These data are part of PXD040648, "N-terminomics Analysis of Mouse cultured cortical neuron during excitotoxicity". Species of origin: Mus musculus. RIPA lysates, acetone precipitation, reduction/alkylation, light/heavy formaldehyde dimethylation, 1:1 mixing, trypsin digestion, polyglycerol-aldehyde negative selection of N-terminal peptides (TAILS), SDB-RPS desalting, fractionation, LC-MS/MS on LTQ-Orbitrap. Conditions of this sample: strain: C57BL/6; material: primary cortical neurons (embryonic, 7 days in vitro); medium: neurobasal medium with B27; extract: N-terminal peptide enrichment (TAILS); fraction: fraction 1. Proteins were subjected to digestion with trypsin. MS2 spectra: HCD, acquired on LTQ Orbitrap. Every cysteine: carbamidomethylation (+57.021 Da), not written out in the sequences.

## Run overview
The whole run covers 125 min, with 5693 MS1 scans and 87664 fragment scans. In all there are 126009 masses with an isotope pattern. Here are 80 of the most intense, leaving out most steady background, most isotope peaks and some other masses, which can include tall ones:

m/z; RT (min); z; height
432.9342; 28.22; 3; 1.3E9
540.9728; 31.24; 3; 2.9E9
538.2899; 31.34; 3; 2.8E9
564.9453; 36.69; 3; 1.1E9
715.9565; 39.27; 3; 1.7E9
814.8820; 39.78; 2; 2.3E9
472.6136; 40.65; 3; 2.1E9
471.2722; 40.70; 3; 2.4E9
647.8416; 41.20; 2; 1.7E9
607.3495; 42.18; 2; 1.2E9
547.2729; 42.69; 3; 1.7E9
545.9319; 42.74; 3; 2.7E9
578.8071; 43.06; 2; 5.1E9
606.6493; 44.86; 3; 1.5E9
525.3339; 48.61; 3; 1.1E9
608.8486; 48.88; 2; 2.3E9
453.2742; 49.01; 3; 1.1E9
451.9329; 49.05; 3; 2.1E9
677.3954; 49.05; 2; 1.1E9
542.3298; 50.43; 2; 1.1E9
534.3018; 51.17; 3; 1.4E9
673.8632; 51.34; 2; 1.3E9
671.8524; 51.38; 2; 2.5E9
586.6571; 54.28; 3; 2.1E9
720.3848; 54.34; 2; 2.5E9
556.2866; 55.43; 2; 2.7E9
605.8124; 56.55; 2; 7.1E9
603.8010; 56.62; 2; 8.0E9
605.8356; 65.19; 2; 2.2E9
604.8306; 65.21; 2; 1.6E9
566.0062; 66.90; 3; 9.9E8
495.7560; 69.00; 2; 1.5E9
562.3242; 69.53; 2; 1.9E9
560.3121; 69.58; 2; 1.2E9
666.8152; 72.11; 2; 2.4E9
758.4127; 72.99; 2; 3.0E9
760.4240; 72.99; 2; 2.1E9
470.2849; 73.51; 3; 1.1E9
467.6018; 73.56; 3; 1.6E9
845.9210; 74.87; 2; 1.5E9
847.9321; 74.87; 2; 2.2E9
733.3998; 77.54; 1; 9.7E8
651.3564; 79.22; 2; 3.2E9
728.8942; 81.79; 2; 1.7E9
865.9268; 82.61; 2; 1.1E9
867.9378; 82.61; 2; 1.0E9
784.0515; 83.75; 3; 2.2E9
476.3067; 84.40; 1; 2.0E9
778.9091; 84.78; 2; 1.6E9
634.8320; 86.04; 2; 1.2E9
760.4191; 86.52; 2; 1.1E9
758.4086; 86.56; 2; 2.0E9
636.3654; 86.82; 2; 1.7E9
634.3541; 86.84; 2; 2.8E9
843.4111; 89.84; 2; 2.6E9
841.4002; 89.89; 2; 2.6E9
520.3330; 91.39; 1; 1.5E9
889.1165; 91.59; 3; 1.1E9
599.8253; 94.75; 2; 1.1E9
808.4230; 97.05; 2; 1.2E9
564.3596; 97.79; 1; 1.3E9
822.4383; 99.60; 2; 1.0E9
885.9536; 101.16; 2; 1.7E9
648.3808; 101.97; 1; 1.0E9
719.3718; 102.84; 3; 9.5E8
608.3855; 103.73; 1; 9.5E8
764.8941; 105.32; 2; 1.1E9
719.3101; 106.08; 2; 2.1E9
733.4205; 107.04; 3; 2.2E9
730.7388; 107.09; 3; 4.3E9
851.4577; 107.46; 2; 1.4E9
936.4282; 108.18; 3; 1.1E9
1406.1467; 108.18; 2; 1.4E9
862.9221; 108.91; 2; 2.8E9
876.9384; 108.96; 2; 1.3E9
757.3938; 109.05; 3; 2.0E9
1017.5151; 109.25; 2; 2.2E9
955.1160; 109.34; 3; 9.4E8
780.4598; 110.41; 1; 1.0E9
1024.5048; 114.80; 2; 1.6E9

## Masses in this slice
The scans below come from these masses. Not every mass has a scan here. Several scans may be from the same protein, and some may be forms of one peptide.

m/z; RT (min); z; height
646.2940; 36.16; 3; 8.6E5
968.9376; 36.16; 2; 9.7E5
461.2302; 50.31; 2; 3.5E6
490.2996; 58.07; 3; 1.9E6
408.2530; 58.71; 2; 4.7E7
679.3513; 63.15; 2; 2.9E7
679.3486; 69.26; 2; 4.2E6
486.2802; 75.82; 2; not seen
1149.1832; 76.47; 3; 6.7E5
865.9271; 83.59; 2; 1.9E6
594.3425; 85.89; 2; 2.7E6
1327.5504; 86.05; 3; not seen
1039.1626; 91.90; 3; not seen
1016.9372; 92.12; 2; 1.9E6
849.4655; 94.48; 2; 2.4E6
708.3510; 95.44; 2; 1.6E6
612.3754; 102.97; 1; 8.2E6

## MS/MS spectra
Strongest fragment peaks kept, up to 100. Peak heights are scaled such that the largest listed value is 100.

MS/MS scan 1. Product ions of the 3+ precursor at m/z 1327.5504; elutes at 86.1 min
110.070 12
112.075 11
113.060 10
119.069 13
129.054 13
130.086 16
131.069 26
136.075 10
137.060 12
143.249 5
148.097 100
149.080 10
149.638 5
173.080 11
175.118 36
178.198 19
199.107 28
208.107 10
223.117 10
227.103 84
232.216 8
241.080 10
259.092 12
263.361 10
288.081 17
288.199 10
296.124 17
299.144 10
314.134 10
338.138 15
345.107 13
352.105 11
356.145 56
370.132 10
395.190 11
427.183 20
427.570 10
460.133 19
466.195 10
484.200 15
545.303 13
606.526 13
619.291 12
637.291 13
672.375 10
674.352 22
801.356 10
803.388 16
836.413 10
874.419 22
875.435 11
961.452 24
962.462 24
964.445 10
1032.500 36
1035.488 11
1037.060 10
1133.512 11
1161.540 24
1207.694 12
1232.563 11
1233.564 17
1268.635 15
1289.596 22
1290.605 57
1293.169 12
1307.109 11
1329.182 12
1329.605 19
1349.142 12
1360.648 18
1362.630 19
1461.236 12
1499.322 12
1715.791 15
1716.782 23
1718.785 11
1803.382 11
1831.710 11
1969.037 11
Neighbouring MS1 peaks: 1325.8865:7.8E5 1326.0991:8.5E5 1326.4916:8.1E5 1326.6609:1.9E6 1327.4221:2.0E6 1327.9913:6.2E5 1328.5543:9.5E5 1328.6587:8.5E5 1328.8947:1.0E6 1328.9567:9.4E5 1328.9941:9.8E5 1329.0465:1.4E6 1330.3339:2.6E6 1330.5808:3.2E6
Best match: (+42.01)-MDGDGDPESVSHPEEASPEEQPEEAGAEASAEEEQLR, probability 90%
Protein: F-box only protein 2 (Fbxo2, Q80UW2)
Fragment assignments:
  110.070 immonium H
  175.118 y1
  288.081 internal DGD
  288.199 y2
  296.124 internal PES-H2O
  314.134 internal PES
  356.145 internal PEE
  427.183 internal PEEA
  484.200 internal PEEQ
  545.303 y4
  637.291 internal PESVSH
  674.352 y5
  801.356 y15-NH3 2+
  803.388 y6
  874.419 y7
  961.452 y8
  962.462 y8 iso1
  1032.500 y9
  1161.540 y10
  1232.563 y11
  1289.596 y12
  1360.648 y13
  1715.791 y16
  1716.782 y16 iso1

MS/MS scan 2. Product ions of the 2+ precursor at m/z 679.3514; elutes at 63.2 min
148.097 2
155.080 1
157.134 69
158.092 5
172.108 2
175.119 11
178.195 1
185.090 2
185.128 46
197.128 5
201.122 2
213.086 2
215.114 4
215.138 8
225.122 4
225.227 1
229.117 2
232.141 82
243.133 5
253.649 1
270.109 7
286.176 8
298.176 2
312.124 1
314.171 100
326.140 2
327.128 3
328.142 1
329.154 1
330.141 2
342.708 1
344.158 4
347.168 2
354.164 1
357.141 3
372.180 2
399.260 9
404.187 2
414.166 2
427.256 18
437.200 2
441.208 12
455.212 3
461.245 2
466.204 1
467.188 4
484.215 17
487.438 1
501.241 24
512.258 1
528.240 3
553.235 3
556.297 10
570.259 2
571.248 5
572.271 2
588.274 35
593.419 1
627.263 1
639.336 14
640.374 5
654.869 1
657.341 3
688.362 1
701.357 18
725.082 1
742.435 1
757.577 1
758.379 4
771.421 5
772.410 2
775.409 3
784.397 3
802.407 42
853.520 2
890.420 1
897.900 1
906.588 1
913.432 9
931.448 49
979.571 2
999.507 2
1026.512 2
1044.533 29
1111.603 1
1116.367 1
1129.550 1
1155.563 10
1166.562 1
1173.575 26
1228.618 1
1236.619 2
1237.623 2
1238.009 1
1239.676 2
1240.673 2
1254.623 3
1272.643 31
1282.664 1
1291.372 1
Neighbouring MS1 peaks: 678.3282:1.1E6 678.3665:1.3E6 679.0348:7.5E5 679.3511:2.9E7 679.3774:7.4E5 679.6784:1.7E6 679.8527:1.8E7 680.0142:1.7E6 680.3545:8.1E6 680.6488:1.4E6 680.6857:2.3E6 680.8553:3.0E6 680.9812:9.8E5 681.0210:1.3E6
Best match: (+28.03)-GVEIETISPGDGR, probability 90%
Protein: Peptidyl-prolyl cis-trans isomerase FKBP1B (Fkbp1b, Q9Z2I2)
Fragment assignments:
  155.080 internal PG
  157.134 a2
  158.092 y1-NH3
  175.119 y1
  185.090 internal SP
  185.128 b2
  197.128 internal TI-H2O
  201.122 internal IS
  215.114 y2-NH3
  215.138 internal TI
  225.122 internal EI-H2O
  229.117 internal VE
  232.141 y2
  243.133 internal EI
  270.109 internal PGD
  286.176 a3
  298.176 internal ISP
  314.171 b3
  327.128 internal PGDG
  329.154 y3-H2O
  330.141 y3-NH3
  347.168 y3
  357.141 internal SPGD
  399.260 a4
  404.187 y4
  427.256 b4
  484.215 y5-NH3
  501.241 y5
  556.297 b5
  570.259 y6-H2O
  571.248 y6-NH3
  588.274 y6
  639.336 b6-H2O
  657.341 b6
  701.357 y7
  784.397 y8-H2O
  802.407 y8
  913.432 y9-H2O
  931.448 y9
  1026.512 y10-H2O
  1044.533 y10
  1155.563 y11-H2O
  1173.575 y11
  1254.623 y12-H2O
  1272.643 y12

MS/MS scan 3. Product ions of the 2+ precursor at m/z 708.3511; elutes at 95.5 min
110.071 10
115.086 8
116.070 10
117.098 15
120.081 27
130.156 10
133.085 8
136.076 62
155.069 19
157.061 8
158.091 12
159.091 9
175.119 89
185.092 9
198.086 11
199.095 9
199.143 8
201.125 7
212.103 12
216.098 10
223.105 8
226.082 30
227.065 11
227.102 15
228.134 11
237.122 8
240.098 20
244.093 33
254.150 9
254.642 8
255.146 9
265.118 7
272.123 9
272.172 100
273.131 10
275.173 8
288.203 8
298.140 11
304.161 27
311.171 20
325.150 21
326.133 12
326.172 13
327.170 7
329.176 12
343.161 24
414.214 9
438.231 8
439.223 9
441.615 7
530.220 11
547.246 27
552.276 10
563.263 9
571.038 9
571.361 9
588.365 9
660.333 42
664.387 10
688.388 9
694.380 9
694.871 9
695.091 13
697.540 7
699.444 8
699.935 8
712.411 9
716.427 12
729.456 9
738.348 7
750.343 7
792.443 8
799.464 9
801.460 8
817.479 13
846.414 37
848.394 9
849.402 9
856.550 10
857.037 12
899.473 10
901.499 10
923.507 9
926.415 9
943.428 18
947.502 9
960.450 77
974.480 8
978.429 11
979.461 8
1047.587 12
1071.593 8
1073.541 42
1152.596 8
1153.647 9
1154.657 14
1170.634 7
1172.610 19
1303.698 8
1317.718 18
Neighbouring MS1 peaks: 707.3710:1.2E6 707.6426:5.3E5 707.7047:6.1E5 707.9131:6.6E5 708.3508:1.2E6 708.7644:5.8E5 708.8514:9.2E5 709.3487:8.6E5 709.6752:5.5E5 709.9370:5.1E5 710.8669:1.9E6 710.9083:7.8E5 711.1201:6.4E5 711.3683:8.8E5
Best match: QDVLNWLNEER, probability 99%
Protein: Serine/threonine-protein phosphatase 6 regulatory subunit 3 (Ppp6r3, Q922D4)
Fragment assignments:
  158.091 y1-NH3
  159.091 immonium W
  175.119 y1
  216.098 a2
  226.082 b2-H2O
  227.065 b2-NH3
  244.093 b2
  304.161 y2
  325.150 b3-H2O
  326.133 b3-NH3
  343.161 b3
  414.214 internal LNW
  438.231 b4-H2O
  439.223 b4-NH3
  530.220 y4-NH3
  547.246 y4
  552.276 b5-H2O
  660.333 y5
  738.348 b6-H2O
  846.414 y6
  943.428 y7-NH3
  960.450 y7
  1073.541 y8
  1172.610 y9

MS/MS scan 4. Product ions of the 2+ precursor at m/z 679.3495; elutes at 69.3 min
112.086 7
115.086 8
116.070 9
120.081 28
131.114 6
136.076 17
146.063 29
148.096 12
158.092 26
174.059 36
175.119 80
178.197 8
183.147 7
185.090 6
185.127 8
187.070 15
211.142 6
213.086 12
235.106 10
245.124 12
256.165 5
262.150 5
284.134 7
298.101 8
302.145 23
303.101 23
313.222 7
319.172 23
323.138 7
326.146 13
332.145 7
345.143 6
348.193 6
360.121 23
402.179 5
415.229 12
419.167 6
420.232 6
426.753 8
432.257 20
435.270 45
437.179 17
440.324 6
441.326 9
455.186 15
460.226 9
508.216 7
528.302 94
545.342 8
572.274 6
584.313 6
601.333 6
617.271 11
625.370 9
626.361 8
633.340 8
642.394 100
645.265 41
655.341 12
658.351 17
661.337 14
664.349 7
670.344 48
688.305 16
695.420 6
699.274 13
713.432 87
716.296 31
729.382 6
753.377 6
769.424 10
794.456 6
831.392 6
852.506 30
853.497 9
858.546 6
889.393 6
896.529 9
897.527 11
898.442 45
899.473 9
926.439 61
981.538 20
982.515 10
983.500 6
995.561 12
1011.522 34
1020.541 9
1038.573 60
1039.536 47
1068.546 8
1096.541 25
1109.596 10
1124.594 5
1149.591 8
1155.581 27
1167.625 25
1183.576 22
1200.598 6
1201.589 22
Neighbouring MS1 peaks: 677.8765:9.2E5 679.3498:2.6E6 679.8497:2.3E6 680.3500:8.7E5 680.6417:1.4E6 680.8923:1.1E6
Best match: (+42.01)-MEGERAPLLGSR, probability 99%
Protein: Solute carrier family 15 member 4 (Slc15a4, Q91W98)
Fragment assignments:
  112.086 immonium R-NH3
  146.063 a1
  158.092 y1-NH3
  174.059 b1
  175.119 y1
  187.070 internal EG
  245.124 y2-NH3
  262.150 y2
  302.145 y3-NH3
  303.101 b2
  319.172 y3
  360.121 b3
  415.229 y4-NH3
  426.753 y8-NH3 2+
  432.257 y4
  435.270 y8 2+
  528.302 y10 2+
  545.342 y5
  584.313 y11-NH3 2+
  617.271 a5
  625.370 y6-NH3
  642.394 y6
  645.265 b5
  670.344 precursor-H2O 2+
  688.305 a6
  695.420 y7-H2O
  699.274 b6-NH3
  713.432 y7
  716.296 b6
  852.506 y8-NH3
  898.442 a8
  926.439 b8
  981.538 y9-NH3
  1038.573 y10-NH3
  1068.546 a10
  1096.541 b10
  1155.581 a11
  1183.576 b11

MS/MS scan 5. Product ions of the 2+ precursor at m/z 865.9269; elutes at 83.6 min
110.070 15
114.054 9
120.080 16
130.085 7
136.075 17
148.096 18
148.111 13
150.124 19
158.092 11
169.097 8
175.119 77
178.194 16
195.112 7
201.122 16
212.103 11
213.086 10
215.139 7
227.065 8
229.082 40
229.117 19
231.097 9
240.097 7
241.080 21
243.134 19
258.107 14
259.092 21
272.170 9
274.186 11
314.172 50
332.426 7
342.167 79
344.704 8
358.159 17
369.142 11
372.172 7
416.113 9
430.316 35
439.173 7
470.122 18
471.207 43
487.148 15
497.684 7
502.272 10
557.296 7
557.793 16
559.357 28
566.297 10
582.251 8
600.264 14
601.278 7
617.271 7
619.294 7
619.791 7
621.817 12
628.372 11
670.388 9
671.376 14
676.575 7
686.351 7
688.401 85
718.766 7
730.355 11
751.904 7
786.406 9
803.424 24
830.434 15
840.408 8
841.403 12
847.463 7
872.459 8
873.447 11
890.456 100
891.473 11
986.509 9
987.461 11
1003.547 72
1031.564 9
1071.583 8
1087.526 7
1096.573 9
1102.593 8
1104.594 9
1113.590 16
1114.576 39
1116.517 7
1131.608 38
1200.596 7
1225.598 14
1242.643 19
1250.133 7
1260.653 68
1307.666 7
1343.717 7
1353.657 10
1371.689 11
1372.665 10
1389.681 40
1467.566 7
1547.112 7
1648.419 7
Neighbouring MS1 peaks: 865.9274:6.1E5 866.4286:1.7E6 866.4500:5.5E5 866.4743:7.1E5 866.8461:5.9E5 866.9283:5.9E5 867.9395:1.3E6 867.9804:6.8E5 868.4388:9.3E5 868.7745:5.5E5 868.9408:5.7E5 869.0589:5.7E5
Best match: no reliable match

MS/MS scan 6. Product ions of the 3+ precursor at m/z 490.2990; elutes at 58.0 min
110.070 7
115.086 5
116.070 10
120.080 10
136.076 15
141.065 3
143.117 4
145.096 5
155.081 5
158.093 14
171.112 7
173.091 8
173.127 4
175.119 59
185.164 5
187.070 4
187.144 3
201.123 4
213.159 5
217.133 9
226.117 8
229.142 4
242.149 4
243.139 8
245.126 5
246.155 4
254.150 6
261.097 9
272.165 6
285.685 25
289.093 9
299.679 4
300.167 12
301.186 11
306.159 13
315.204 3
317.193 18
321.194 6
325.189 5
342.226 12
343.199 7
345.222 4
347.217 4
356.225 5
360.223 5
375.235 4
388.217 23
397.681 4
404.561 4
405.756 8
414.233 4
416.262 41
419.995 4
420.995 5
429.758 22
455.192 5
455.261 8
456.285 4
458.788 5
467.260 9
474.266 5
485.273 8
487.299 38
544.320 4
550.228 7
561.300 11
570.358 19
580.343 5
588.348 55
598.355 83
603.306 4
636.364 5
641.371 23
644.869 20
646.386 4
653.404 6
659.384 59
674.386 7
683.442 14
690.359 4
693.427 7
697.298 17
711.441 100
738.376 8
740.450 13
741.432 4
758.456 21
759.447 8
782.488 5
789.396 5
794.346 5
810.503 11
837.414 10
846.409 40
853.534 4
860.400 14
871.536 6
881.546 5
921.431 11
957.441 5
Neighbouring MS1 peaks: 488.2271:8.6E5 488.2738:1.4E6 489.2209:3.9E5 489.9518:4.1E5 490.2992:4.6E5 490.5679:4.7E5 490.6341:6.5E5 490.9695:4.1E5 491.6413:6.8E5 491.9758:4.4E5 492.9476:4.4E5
Best match: SGK(+28.03)SPILVATAVAAR, probability 65% / something unlisted, probability 35%
Protein: ATP-dependent RNA helicase DDX3X (Ddx3x, Q62167) (or a close relative), if the peptide is right
Fragment assignments:
  143.117 internal VA-CO
  145.096 internal AT-CO
  155.081 internal AT-H2O
  158.093 y1-NH3
  171.112 internal VA
  173.091 internal AT
  175.119 y1
  185.164 internal LV-CO
  213.159 internal LV
  242.149 internal AVA
  243.139 b5 2+
  246.155 y2
  299.679 b6 2+
  300.167 y3-NH3
  301.186 b3
  317.193 y3
  321.194 y7-H2O 2+
  343.199 internal VATA
  347.217 b7-H2O 2+
  356.225 b7 2+
  360.223 a4
  388.217 b4
  405.756 b8 2+
  416.262 y4
  467.260 b5-H2O
  485.273 b5
  487.299 y5
  570.358 a6
  580.343 b6-H2O
  588.348 y6
  598.355 b6
  641.371 y7-H2O
  659.384 y7
  683.442 a7
  693.427 b7-H2O
  711.441 b7
  740.450 y8-H2O
  741.432 y8-NH3
  758.456 y8
  810.503 b8
  853.534 y9-H2O
  871.536 y9
  881.546 b9

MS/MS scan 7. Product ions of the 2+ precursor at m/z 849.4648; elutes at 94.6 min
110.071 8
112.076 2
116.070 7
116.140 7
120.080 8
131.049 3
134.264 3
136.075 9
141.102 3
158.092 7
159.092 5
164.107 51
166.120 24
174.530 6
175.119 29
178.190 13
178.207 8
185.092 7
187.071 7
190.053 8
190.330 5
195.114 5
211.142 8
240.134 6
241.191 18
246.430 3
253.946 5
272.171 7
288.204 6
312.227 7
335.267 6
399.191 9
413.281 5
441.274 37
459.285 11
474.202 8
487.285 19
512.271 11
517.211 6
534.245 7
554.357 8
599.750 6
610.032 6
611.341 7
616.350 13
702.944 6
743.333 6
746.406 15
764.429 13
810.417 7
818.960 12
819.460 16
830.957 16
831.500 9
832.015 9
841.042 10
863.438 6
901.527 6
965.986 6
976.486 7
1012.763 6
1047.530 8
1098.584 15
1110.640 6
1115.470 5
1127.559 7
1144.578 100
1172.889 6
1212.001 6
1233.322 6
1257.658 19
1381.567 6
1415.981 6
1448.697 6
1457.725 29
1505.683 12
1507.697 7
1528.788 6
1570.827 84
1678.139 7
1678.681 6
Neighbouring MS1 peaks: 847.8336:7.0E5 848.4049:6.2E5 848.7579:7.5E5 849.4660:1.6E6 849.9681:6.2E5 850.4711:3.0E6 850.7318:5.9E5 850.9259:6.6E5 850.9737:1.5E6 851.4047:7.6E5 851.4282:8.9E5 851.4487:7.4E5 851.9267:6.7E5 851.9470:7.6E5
Best match: (+28.03)-VLAELPATELVQACR, probability 90%
Protein: F-box only protein 2 (Fbxo2, Q80UW2)
Fragment assignments:
  158.092 y1-NH3
  175.119 y1
  211.142 internal LP
  241.191 b2
  312.227 b3
  399.191 internal PATE
  441.274 b4
  512.271 internal PATEL
  517.211 y4-NH3
  534.245 y4
  554.357 b5
  611.341 internal PATELV
  746.406 y6
  976.486 y8
  1047.530 y9
  1127.559 y10-NH3
  1144.578 y10
  1257.658 y11
  1457.725 y13
  1570.827 y14

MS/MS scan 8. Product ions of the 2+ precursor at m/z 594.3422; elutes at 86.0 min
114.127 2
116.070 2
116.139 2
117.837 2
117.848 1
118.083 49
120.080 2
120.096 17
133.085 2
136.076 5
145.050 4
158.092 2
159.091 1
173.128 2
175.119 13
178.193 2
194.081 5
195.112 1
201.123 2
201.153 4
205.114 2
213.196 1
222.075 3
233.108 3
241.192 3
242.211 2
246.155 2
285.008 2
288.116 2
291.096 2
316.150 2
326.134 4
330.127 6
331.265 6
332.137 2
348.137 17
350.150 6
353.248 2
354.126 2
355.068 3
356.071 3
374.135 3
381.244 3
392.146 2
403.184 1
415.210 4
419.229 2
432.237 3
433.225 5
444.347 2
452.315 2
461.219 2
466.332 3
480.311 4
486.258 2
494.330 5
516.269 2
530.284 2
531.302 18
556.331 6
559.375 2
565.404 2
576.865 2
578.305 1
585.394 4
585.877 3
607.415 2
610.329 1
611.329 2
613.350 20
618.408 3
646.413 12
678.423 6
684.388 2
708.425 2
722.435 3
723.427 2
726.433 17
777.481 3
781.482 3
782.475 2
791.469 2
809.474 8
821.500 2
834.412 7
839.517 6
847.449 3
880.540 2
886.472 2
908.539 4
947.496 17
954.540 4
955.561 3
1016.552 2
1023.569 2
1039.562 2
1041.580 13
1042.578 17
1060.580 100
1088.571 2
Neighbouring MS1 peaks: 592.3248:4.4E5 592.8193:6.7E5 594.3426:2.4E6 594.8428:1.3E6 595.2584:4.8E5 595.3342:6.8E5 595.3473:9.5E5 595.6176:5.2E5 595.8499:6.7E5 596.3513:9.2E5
Best match: (+28.03)-VLISTDVWAR, probability 90%
Protein: Eukaryotic initiation factor 4A-III (Eif4a3, Q91VC3)
Fragment assignments:
  158.092 y1-NH3
  159.091 immonium W
  175.119 y1
  213.196 a2
  241.192 b2
  246.155 y2
  316.150 internal TDV
  403.184 internal STDV
  415.210 y3-NH3
  432.237 y3
  531.302 y4
  834.412 y7
  947.496 y8
  1042.578 y9-H2O
  1060.580 y9

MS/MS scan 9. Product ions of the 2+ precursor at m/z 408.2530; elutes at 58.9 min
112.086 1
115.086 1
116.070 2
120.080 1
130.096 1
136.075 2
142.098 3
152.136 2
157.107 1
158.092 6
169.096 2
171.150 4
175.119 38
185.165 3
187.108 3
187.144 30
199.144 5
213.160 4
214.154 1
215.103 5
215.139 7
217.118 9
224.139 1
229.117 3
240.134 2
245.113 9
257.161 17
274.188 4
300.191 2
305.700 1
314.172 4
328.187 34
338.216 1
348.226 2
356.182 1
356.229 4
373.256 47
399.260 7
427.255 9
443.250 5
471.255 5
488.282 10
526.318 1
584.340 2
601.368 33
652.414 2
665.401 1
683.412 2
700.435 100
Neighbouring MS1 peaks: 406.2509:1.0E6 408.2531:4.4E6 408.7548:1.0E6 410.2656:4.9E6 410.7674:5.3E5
Best match: TLLAELR, probability 50% / something unlisted, probability 50%
Fragment assignments:
  112.086 immonium R-NH3
  157.107 y1-H2O
  158.092 y1-NH3
  175.119 y1
  187.144 a2
  215.139 b2
  314.172 internal LAE
  399.260 b4
  427.255 internal LLAE
  471.255 y4-NH3
  488.282 y4
  584.340 y5-NH3
  601.368 y5

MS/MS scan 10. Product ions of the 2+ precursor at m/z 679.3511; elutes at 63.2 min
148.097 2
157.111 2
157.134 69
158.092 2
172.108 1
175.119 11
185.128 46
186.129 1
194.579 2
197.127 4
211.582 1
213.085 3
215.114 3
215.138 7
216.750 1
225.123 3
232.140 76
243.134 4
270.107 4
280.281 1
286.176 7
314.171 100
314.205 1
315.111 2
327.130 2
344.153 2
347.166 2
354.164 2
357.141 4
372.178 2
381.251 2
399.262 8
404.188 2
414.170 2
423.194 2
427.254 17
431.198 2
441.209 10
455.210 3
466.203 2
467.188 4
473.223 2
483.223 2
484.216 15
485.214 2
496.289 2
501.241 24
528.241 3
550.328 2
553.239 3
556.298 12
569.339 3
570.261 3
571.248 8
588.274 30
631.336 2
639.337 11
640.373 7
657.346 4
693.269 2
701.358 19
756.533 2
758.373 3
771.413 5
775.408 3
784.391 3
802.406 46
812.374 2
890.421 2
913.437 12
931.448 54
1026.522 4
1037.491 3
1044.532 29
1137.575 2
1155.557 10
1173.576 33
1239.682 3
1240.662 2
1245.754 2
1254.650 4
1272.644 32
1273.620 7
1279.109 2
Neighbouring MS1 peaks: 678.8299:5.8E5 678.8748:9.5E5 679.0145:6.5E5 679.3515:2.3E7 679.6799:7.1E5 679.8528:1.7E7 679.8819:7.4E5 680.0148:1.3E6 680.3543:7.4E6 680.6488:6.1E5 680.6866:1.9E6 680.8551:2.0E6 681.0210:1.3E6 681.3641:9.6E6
Same precursor as scan 2 and at about the same time. The peaks in common include scan 2's y5, y6, y7, y8, y9, y10, y11 and y12.
Best match: (+28.03)-GVEIETISPGDGR, probability 90%
Protein: Peptidyl-prolyl cis-trans isomerase FKBP1B (Fkbp1b, Q9Z2I2)
Fragment assignments:
  157.134 a2
  158.092 y1-NH3
  175.119 y1
  185.128 b2
  197.127 internal TI-H2O
  215.114 y2-NH3
  215.138 internal TI
  225.123 internal EI-H2O
  232.140 y2
  243.134 internal EI
  270.107 internal PGD
  286.176 a3
  314.171 b3
  327.130 internal PGDG
  347.166 y3
  354.164 internal EIE-H2O
  357.141 internal SPGD
  372.178 internal EIE
  399.262 a4
  404.188 y4
  427.254 b4
  473.223 internal EIET
  484.216 y5-NH3
  501.241 y5
  556.298 b5
  570.261 y6-H2O
  571.248 y6-NH3
  588.274 y6
  639.337 b6-H2O
  657.346 b6
  701.358 y7
  784.391 y8-H2O
  802.406 y8
  913.437 y9-H2O
  931.448 y9
  1026.522 y10-H2O
  1044.532 y10
  1155.557 y11-H2O
  1173.576 y11
  1272.644 y12

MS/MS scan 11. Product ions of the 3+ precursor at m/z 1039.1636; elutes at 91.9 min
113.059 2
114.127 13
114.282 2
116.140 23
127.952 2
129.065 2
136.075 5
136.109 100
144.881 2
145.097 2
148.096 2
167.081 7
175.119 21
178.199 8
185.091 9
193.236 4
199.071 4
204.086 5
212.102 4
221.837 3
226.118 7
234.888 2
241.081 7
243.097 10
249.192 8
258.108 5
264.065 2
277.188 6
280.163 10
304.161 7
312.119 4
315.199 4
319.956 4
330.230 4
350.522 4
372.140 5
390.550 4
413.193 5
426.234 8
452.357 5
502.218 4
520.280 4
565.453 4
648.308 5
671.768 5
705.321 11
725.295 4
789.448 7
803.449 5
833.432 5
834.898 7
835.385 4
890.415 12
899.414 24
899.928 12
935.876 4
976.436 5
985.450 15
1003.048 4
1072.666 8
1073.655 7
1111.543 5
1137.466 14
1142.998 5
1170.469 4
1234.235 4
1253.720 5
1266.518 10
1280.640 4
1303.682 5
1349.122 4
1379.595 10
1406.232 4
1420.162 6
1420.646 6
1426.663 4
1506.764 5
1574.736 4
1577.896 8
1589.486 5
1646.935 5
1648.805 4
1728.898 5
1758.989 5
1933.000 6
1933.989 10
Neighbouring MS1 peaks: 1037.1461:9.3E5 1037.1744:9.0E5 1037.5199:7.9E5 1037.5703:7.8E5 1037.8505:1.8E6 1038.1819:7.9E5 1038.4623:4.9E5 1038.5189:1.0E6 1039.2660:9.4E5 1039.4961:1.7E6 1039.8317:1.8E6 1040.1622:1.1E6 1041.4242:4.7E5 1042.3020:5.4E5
Best match: (+32.06)-MLPSLQESLDGDEK(+32.06)ELESSEEGGSAEER, probability 40% / something unlisted, probability 60%
Protein: Protein Njmu-R1 (Q9CYI0), if the peptide is right
Fragment assignments:
  136.109 a1
  167.081 internal PS-H2O
  175.119 y1
  185.091 internal PS
  249.192 a2
  258.108 internal QE
  277.188 b2
  304.161 y2
  426.234 internal PSLQ
  648.308 y6
  705.321 y7
  834.898 y15 2+
  890.415 y16-H2O 2+
  899.414 y16 2+
  976.436 y18-H2O 2+
  985.450 y18 2+
  1137.466 y11
  1142.998 y21 2+
  1266.518 y12
  1379.595 y13
  1420.162 y26 2+

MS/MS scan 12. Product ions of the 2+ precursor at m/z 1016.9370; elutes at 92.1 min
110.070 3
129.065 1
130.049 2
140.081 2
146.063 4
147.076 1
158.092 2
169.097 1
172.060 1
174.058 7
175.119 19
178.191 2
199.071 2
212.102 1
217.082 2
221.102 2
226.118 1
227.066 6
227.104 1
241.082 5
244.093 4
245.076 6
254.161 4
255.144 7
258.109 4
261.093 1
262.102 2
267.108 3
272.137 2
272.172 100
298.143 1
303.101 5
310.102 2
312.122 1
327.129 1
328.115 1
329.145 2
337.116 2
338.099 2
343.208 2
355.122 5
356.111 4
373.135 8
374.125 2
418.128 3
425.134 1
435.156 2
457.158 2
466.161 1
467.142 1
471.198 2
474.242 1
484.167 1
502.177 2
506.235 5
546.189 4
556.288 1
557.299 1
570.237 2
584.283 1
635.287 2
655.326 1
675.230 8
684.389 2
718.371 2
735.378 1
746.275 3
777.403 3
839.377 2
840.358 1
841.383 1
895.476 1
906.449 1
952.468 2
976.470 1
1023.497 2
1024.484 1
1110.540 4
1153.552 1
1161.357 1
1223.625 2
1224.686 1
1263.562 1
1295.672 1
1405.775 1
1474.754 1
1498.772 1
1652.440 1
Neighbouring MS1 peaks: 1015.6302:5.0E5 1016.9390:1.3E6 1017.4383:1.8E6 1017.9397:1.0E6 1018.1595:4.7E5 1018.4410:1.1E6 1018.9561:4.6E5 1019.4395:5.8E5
Best match: (+42.01)-MEDQEALGFEHM(+15.99)GLDPR, probability 99%
Protein: Probable ATP-dependent RNA helicase DDX56 (Ddx56, Q9D0R4)
Fragment assignments:
  110.070 immonium H
  146.063 a1
  158.092 y1-NH3
  174.058 b1
  175.119 y1
  217.082 internal ED-CO
  227.066 internal ED-H2O
  244.093 internal DQ
  245.076 internal ED
  254.161 y2-H2O
  255.144 y2-NH3
  258.109 internal QE
  267.108 internal EH
  272.172 y2
  303.101 b2
  329.145 internal QEA
  355.122 internal EDQ-H2O
  373.135 internal EDQ
  418.128 b3
  471.198 internal GFEH
  502.177 internal EDQE
  546.189 b4
  557.299 y5
  675.230 b5
  777.403 y7-CH4SO
  906.449 y8-CH4SO
  1110.540 y10-CH4SO
  1223.625 y11-CH4SO

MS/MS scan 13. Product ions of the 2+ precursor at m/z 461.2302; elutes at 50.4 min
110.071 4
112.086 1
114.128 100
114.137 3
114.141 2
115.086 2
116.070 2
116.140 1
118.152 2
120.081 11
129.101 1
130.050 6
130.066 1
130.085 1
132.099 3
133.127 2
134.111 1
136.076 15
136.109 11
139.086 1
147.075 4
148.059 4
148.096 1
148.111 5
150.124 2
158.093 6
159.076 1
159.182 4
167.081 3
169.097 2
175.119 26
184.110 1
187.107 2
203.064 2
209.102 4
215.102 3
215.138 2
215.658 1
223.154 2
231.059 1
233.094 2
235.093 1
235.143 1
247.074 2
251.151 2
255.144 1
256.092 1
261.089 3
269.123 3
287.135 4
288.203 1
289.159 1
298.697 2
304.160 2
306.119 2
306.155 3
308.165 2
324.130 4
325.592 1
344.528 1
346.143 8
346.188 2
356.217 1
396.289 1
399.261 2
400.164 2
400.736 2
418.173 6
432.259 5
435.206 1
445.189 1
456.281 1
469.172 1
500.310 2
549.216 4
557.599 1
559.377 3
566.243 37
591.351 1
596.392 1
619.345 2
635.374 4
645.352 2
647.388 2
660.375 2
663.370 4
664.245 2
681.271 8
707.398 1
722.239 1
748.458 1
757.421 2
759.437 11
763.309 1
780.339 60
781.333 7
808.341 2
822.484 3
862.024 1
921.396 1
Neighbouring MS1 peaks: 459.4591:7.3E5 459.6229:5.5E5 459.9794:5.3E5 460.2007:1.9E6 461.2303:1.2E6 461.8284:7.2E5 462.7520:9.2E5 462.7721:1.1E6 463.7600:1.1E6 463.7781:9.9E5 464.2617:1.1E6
Best match: (+28.03)-LVDMMER, probability 90%
Protein: ATP-dependent RNA helicase DDX3X (Ddx3x, Q62167) (or a close relative)
Fragment assignments:
  112.086 immonium R-NH3
  114.128 a1
  158.093 y1-NH3
  175.119 y1
  187.107 internal VD-CO
  215.102 internal VD
  233.094 internal ME-CO
  247.074 internal DM
  261.089 internal ME
  287.135 y2-NH3
  304.160 y2
  346.143 internal VDM
  356.217 b3
  418.173 y3-NH3
  435.206 y3
  549.216 y4-NH3
  566.243 y4
  664.245 y5-NH3
  681.271 y5
  763.309 y6-NH3
  780.339 y6

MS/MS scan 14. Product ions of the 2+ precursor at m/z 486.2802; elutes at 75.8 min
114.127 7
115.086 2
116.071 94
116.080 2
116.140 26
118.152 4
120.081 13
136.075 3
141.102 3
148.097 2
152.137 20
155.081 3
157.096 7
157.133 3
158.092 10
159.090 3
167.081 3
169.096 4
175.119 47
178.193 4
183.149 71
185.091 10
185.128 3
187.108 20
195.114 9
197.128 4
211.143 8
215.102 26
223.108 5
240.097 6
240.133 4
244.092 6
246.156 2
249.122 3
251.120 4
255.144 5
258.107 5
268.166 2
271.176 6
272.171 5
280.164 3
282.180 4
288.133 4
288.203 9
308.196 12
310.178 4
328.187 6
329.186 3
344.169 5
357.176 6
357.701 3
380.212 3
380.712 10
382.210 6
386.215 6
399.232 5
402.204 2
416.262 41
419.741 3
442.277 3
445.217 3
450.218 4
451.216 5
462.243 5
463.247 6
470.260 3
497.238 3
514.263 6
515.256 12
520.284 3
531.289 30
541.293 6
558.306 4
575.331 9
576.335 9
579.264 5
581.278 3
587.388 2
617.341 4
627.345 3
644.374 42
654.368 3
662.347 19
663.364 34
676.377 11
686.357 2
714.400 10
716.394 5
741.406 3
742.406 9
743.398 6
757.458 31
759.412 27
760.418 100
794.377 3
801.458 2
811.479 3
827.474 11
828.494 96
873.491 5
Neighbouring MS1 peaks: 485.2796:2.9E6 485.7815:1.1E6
Best match: (+28.03)-DALLDQIR, probability 90%
Protein: Actin nucleation-promoting factor WASL (Wasl, Q91YD9)
Fragment assignments:
  116.071 a1
  157.133 internal AL-CO
  158.092 y1-NH3
  175.119 y1
  185.128 internal AL
  187.108 a2
  215.102 b2
  244.092 internal DQ
  271.176 y2-NH3
  288.203 y2
  310.178 b3-H2O
  328.187 b3
  357.176 internal LDQ
  399.232 y3-NH3
  416.262 y3
  470.260 internal LLDQ
  514.263 y4-NH3
  531.289 y4
  627.345 y5-NH3
  644.374 y5
  757.458 y6
  828.494 y7

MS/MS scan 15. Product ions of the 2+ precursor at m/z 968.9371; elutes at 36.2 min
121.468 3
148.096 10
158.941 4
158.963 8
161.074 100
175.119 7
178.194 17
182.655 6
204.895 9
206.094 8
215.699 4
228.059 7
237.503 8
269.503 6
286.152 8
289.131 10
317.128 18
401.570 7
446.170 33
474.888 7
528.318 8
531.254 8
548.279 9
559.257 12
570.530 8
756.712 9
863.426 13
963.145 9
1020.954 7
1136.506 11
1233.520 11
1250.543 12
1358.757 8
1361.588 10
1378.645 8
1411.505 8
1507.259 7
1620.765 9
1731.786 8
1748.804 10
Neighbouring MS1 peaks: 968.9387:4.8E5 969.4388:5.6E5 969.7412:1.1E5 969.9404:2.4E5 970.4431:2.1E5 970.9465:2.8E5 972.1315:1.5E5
Best match: (+28.03)-CQEIQNGSESEVSASQR, probability 90%
Protein: Protein SGT1 homolog (Sugt1, Q9CX34)
Fragment assignments:
  161.074 a1
  175.119 y1
  286.152 y2-NH3
  289.131 a2
  317.128 b2
  446.170 b3
  531.254 y5-NH3
  548.279 y5
  559.257 b4
  863.426 y8
  1136.506 y11
  1233.520 y12-NH3
  1250.543 y12
  1361.588 y13-NH3
  1378.645 y13
  1620.765 y15
  1731.786 y16-NH3
  1748.804 y16

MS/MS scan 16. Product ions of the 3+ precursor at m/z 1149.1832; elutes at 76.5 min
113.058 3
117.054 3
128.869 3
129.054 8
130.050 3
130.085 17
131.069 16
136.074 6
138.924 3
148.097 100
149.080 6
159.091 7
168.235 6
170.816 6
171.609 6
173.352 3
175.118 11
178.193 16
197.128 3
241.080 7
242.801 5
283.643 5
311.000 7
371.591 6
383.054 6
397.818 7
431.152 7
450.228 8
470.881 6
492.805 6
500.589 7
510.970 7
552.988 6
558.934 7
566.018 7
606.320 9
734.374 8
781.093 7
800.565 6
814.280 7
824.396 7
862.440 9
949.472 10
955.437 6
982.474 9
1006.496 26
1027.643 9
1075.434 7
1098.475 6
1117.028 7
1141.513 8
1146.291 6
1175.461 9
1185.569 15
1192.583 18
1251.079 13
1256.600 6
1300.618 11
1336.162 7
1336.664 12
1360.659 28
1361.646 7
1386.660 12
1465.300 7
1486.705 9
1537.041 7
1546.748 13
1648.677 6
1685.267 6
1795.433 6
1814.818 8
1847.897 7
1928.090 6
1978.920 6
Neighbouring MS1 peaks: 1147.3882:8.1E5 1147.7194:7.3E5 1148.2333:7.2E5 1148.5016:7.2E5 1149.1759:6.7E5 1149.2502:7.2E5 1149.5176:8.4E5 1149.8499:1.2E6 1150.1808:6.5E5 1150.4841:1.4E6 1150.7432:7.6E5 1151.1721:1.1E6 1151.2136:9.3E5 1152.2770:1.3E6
Best match: GDGEDEATAVMGARPAQQDGEPAWGSGAGAGVTSSR, probability 90%
Protein: Reticulon-1 (Rtn1, Q8K0T0)
Fragment assignments:
  159.091 immonium W
  175.118 y1
  450.228 y4
  606.320 y6
  734.374 y8
  862.440 y10
  949.472 y11
  1006.496 y12
  1185.569 y25 2+
  1192.583 y13
  1251.079 y26 2+
  1300.618 y27 2+
  1336.162 y28 2+
  1336.664 y28 2+ iso1
  1360.659 y15
  1386.660 y29 2+
  1486.705 y31 2+
  1546.748 y17

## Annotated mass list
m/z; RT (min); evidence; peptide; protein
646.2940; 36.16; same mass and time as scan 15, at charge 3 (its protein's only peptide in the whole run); (+28.03)-CQEIQNGSESEVSASQR; Sugt1 (rests on one peptide)
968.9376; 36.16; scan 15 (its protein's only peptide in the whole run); (+28.03)-CQEIQNGSESEVSASQR; Sugt1 (rests on one peptide)
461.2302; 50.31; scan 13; (+28.03)-LVDMMER; Ddx3x (or a close relative)
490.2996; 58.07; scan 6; SGK(+28.03)SPILVATAVAAR (uncertain); Ddx3x (or a close relative), if the peptide is right
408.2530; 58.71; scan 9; TLLAELR (uncertain); -
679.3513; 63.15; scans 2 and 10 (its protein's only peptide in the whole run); (+28.03)-GVEIETISPGDGR; Fkbp1b (rests on one peptide)
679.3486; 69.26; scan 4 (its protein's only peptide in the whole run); (+42.01)-MEGERAPLLGSR; Slc15a4 (rests on one peptide)
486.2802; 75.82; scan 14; (+28.03)-DALLDQIR; Wasl
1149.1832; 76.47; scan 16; GDGEDEATAVMGARPAQQDGEPAWGSGAGAGVTSSR; Rtn1
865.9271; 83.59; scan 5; unassigned; -
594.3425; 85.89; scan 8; (+28.03)-VLISTDVWAR; Eif4a3
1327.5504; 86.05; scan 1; (+42.01)-MDGDGDPESVSHPEEASPEEQPEEAGAEASAEEEQLR; Fbxo2
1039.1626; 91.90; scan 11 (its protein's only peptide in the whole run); (+32.06)-MLPSLQESLDGDEK(+32.06)ELESSEEGGSAEER (only a guess); Protein Njmu-R1 (Q9CYI0), if the peptide is right (rests on one peptide)
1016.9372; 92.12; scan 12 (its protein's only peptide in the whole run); (+42.01)-MEDQEALGFEHM(+15.99)GLDPR; Ddx56 (rests on one peptide)
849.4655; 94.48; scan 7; (+28.03)-VLAELPATELVQACR; Fbxo2
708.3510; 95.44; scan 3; QDVLNWLNEER; Ppp6r3
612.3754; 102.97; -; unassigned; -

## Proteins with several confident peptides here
- Scans 1 and 7: 2 peptides of F-box only protein 2 (Fbxo2, Q80UW2). These scans cover residues 1-37 and 62-76 of its 297 residues.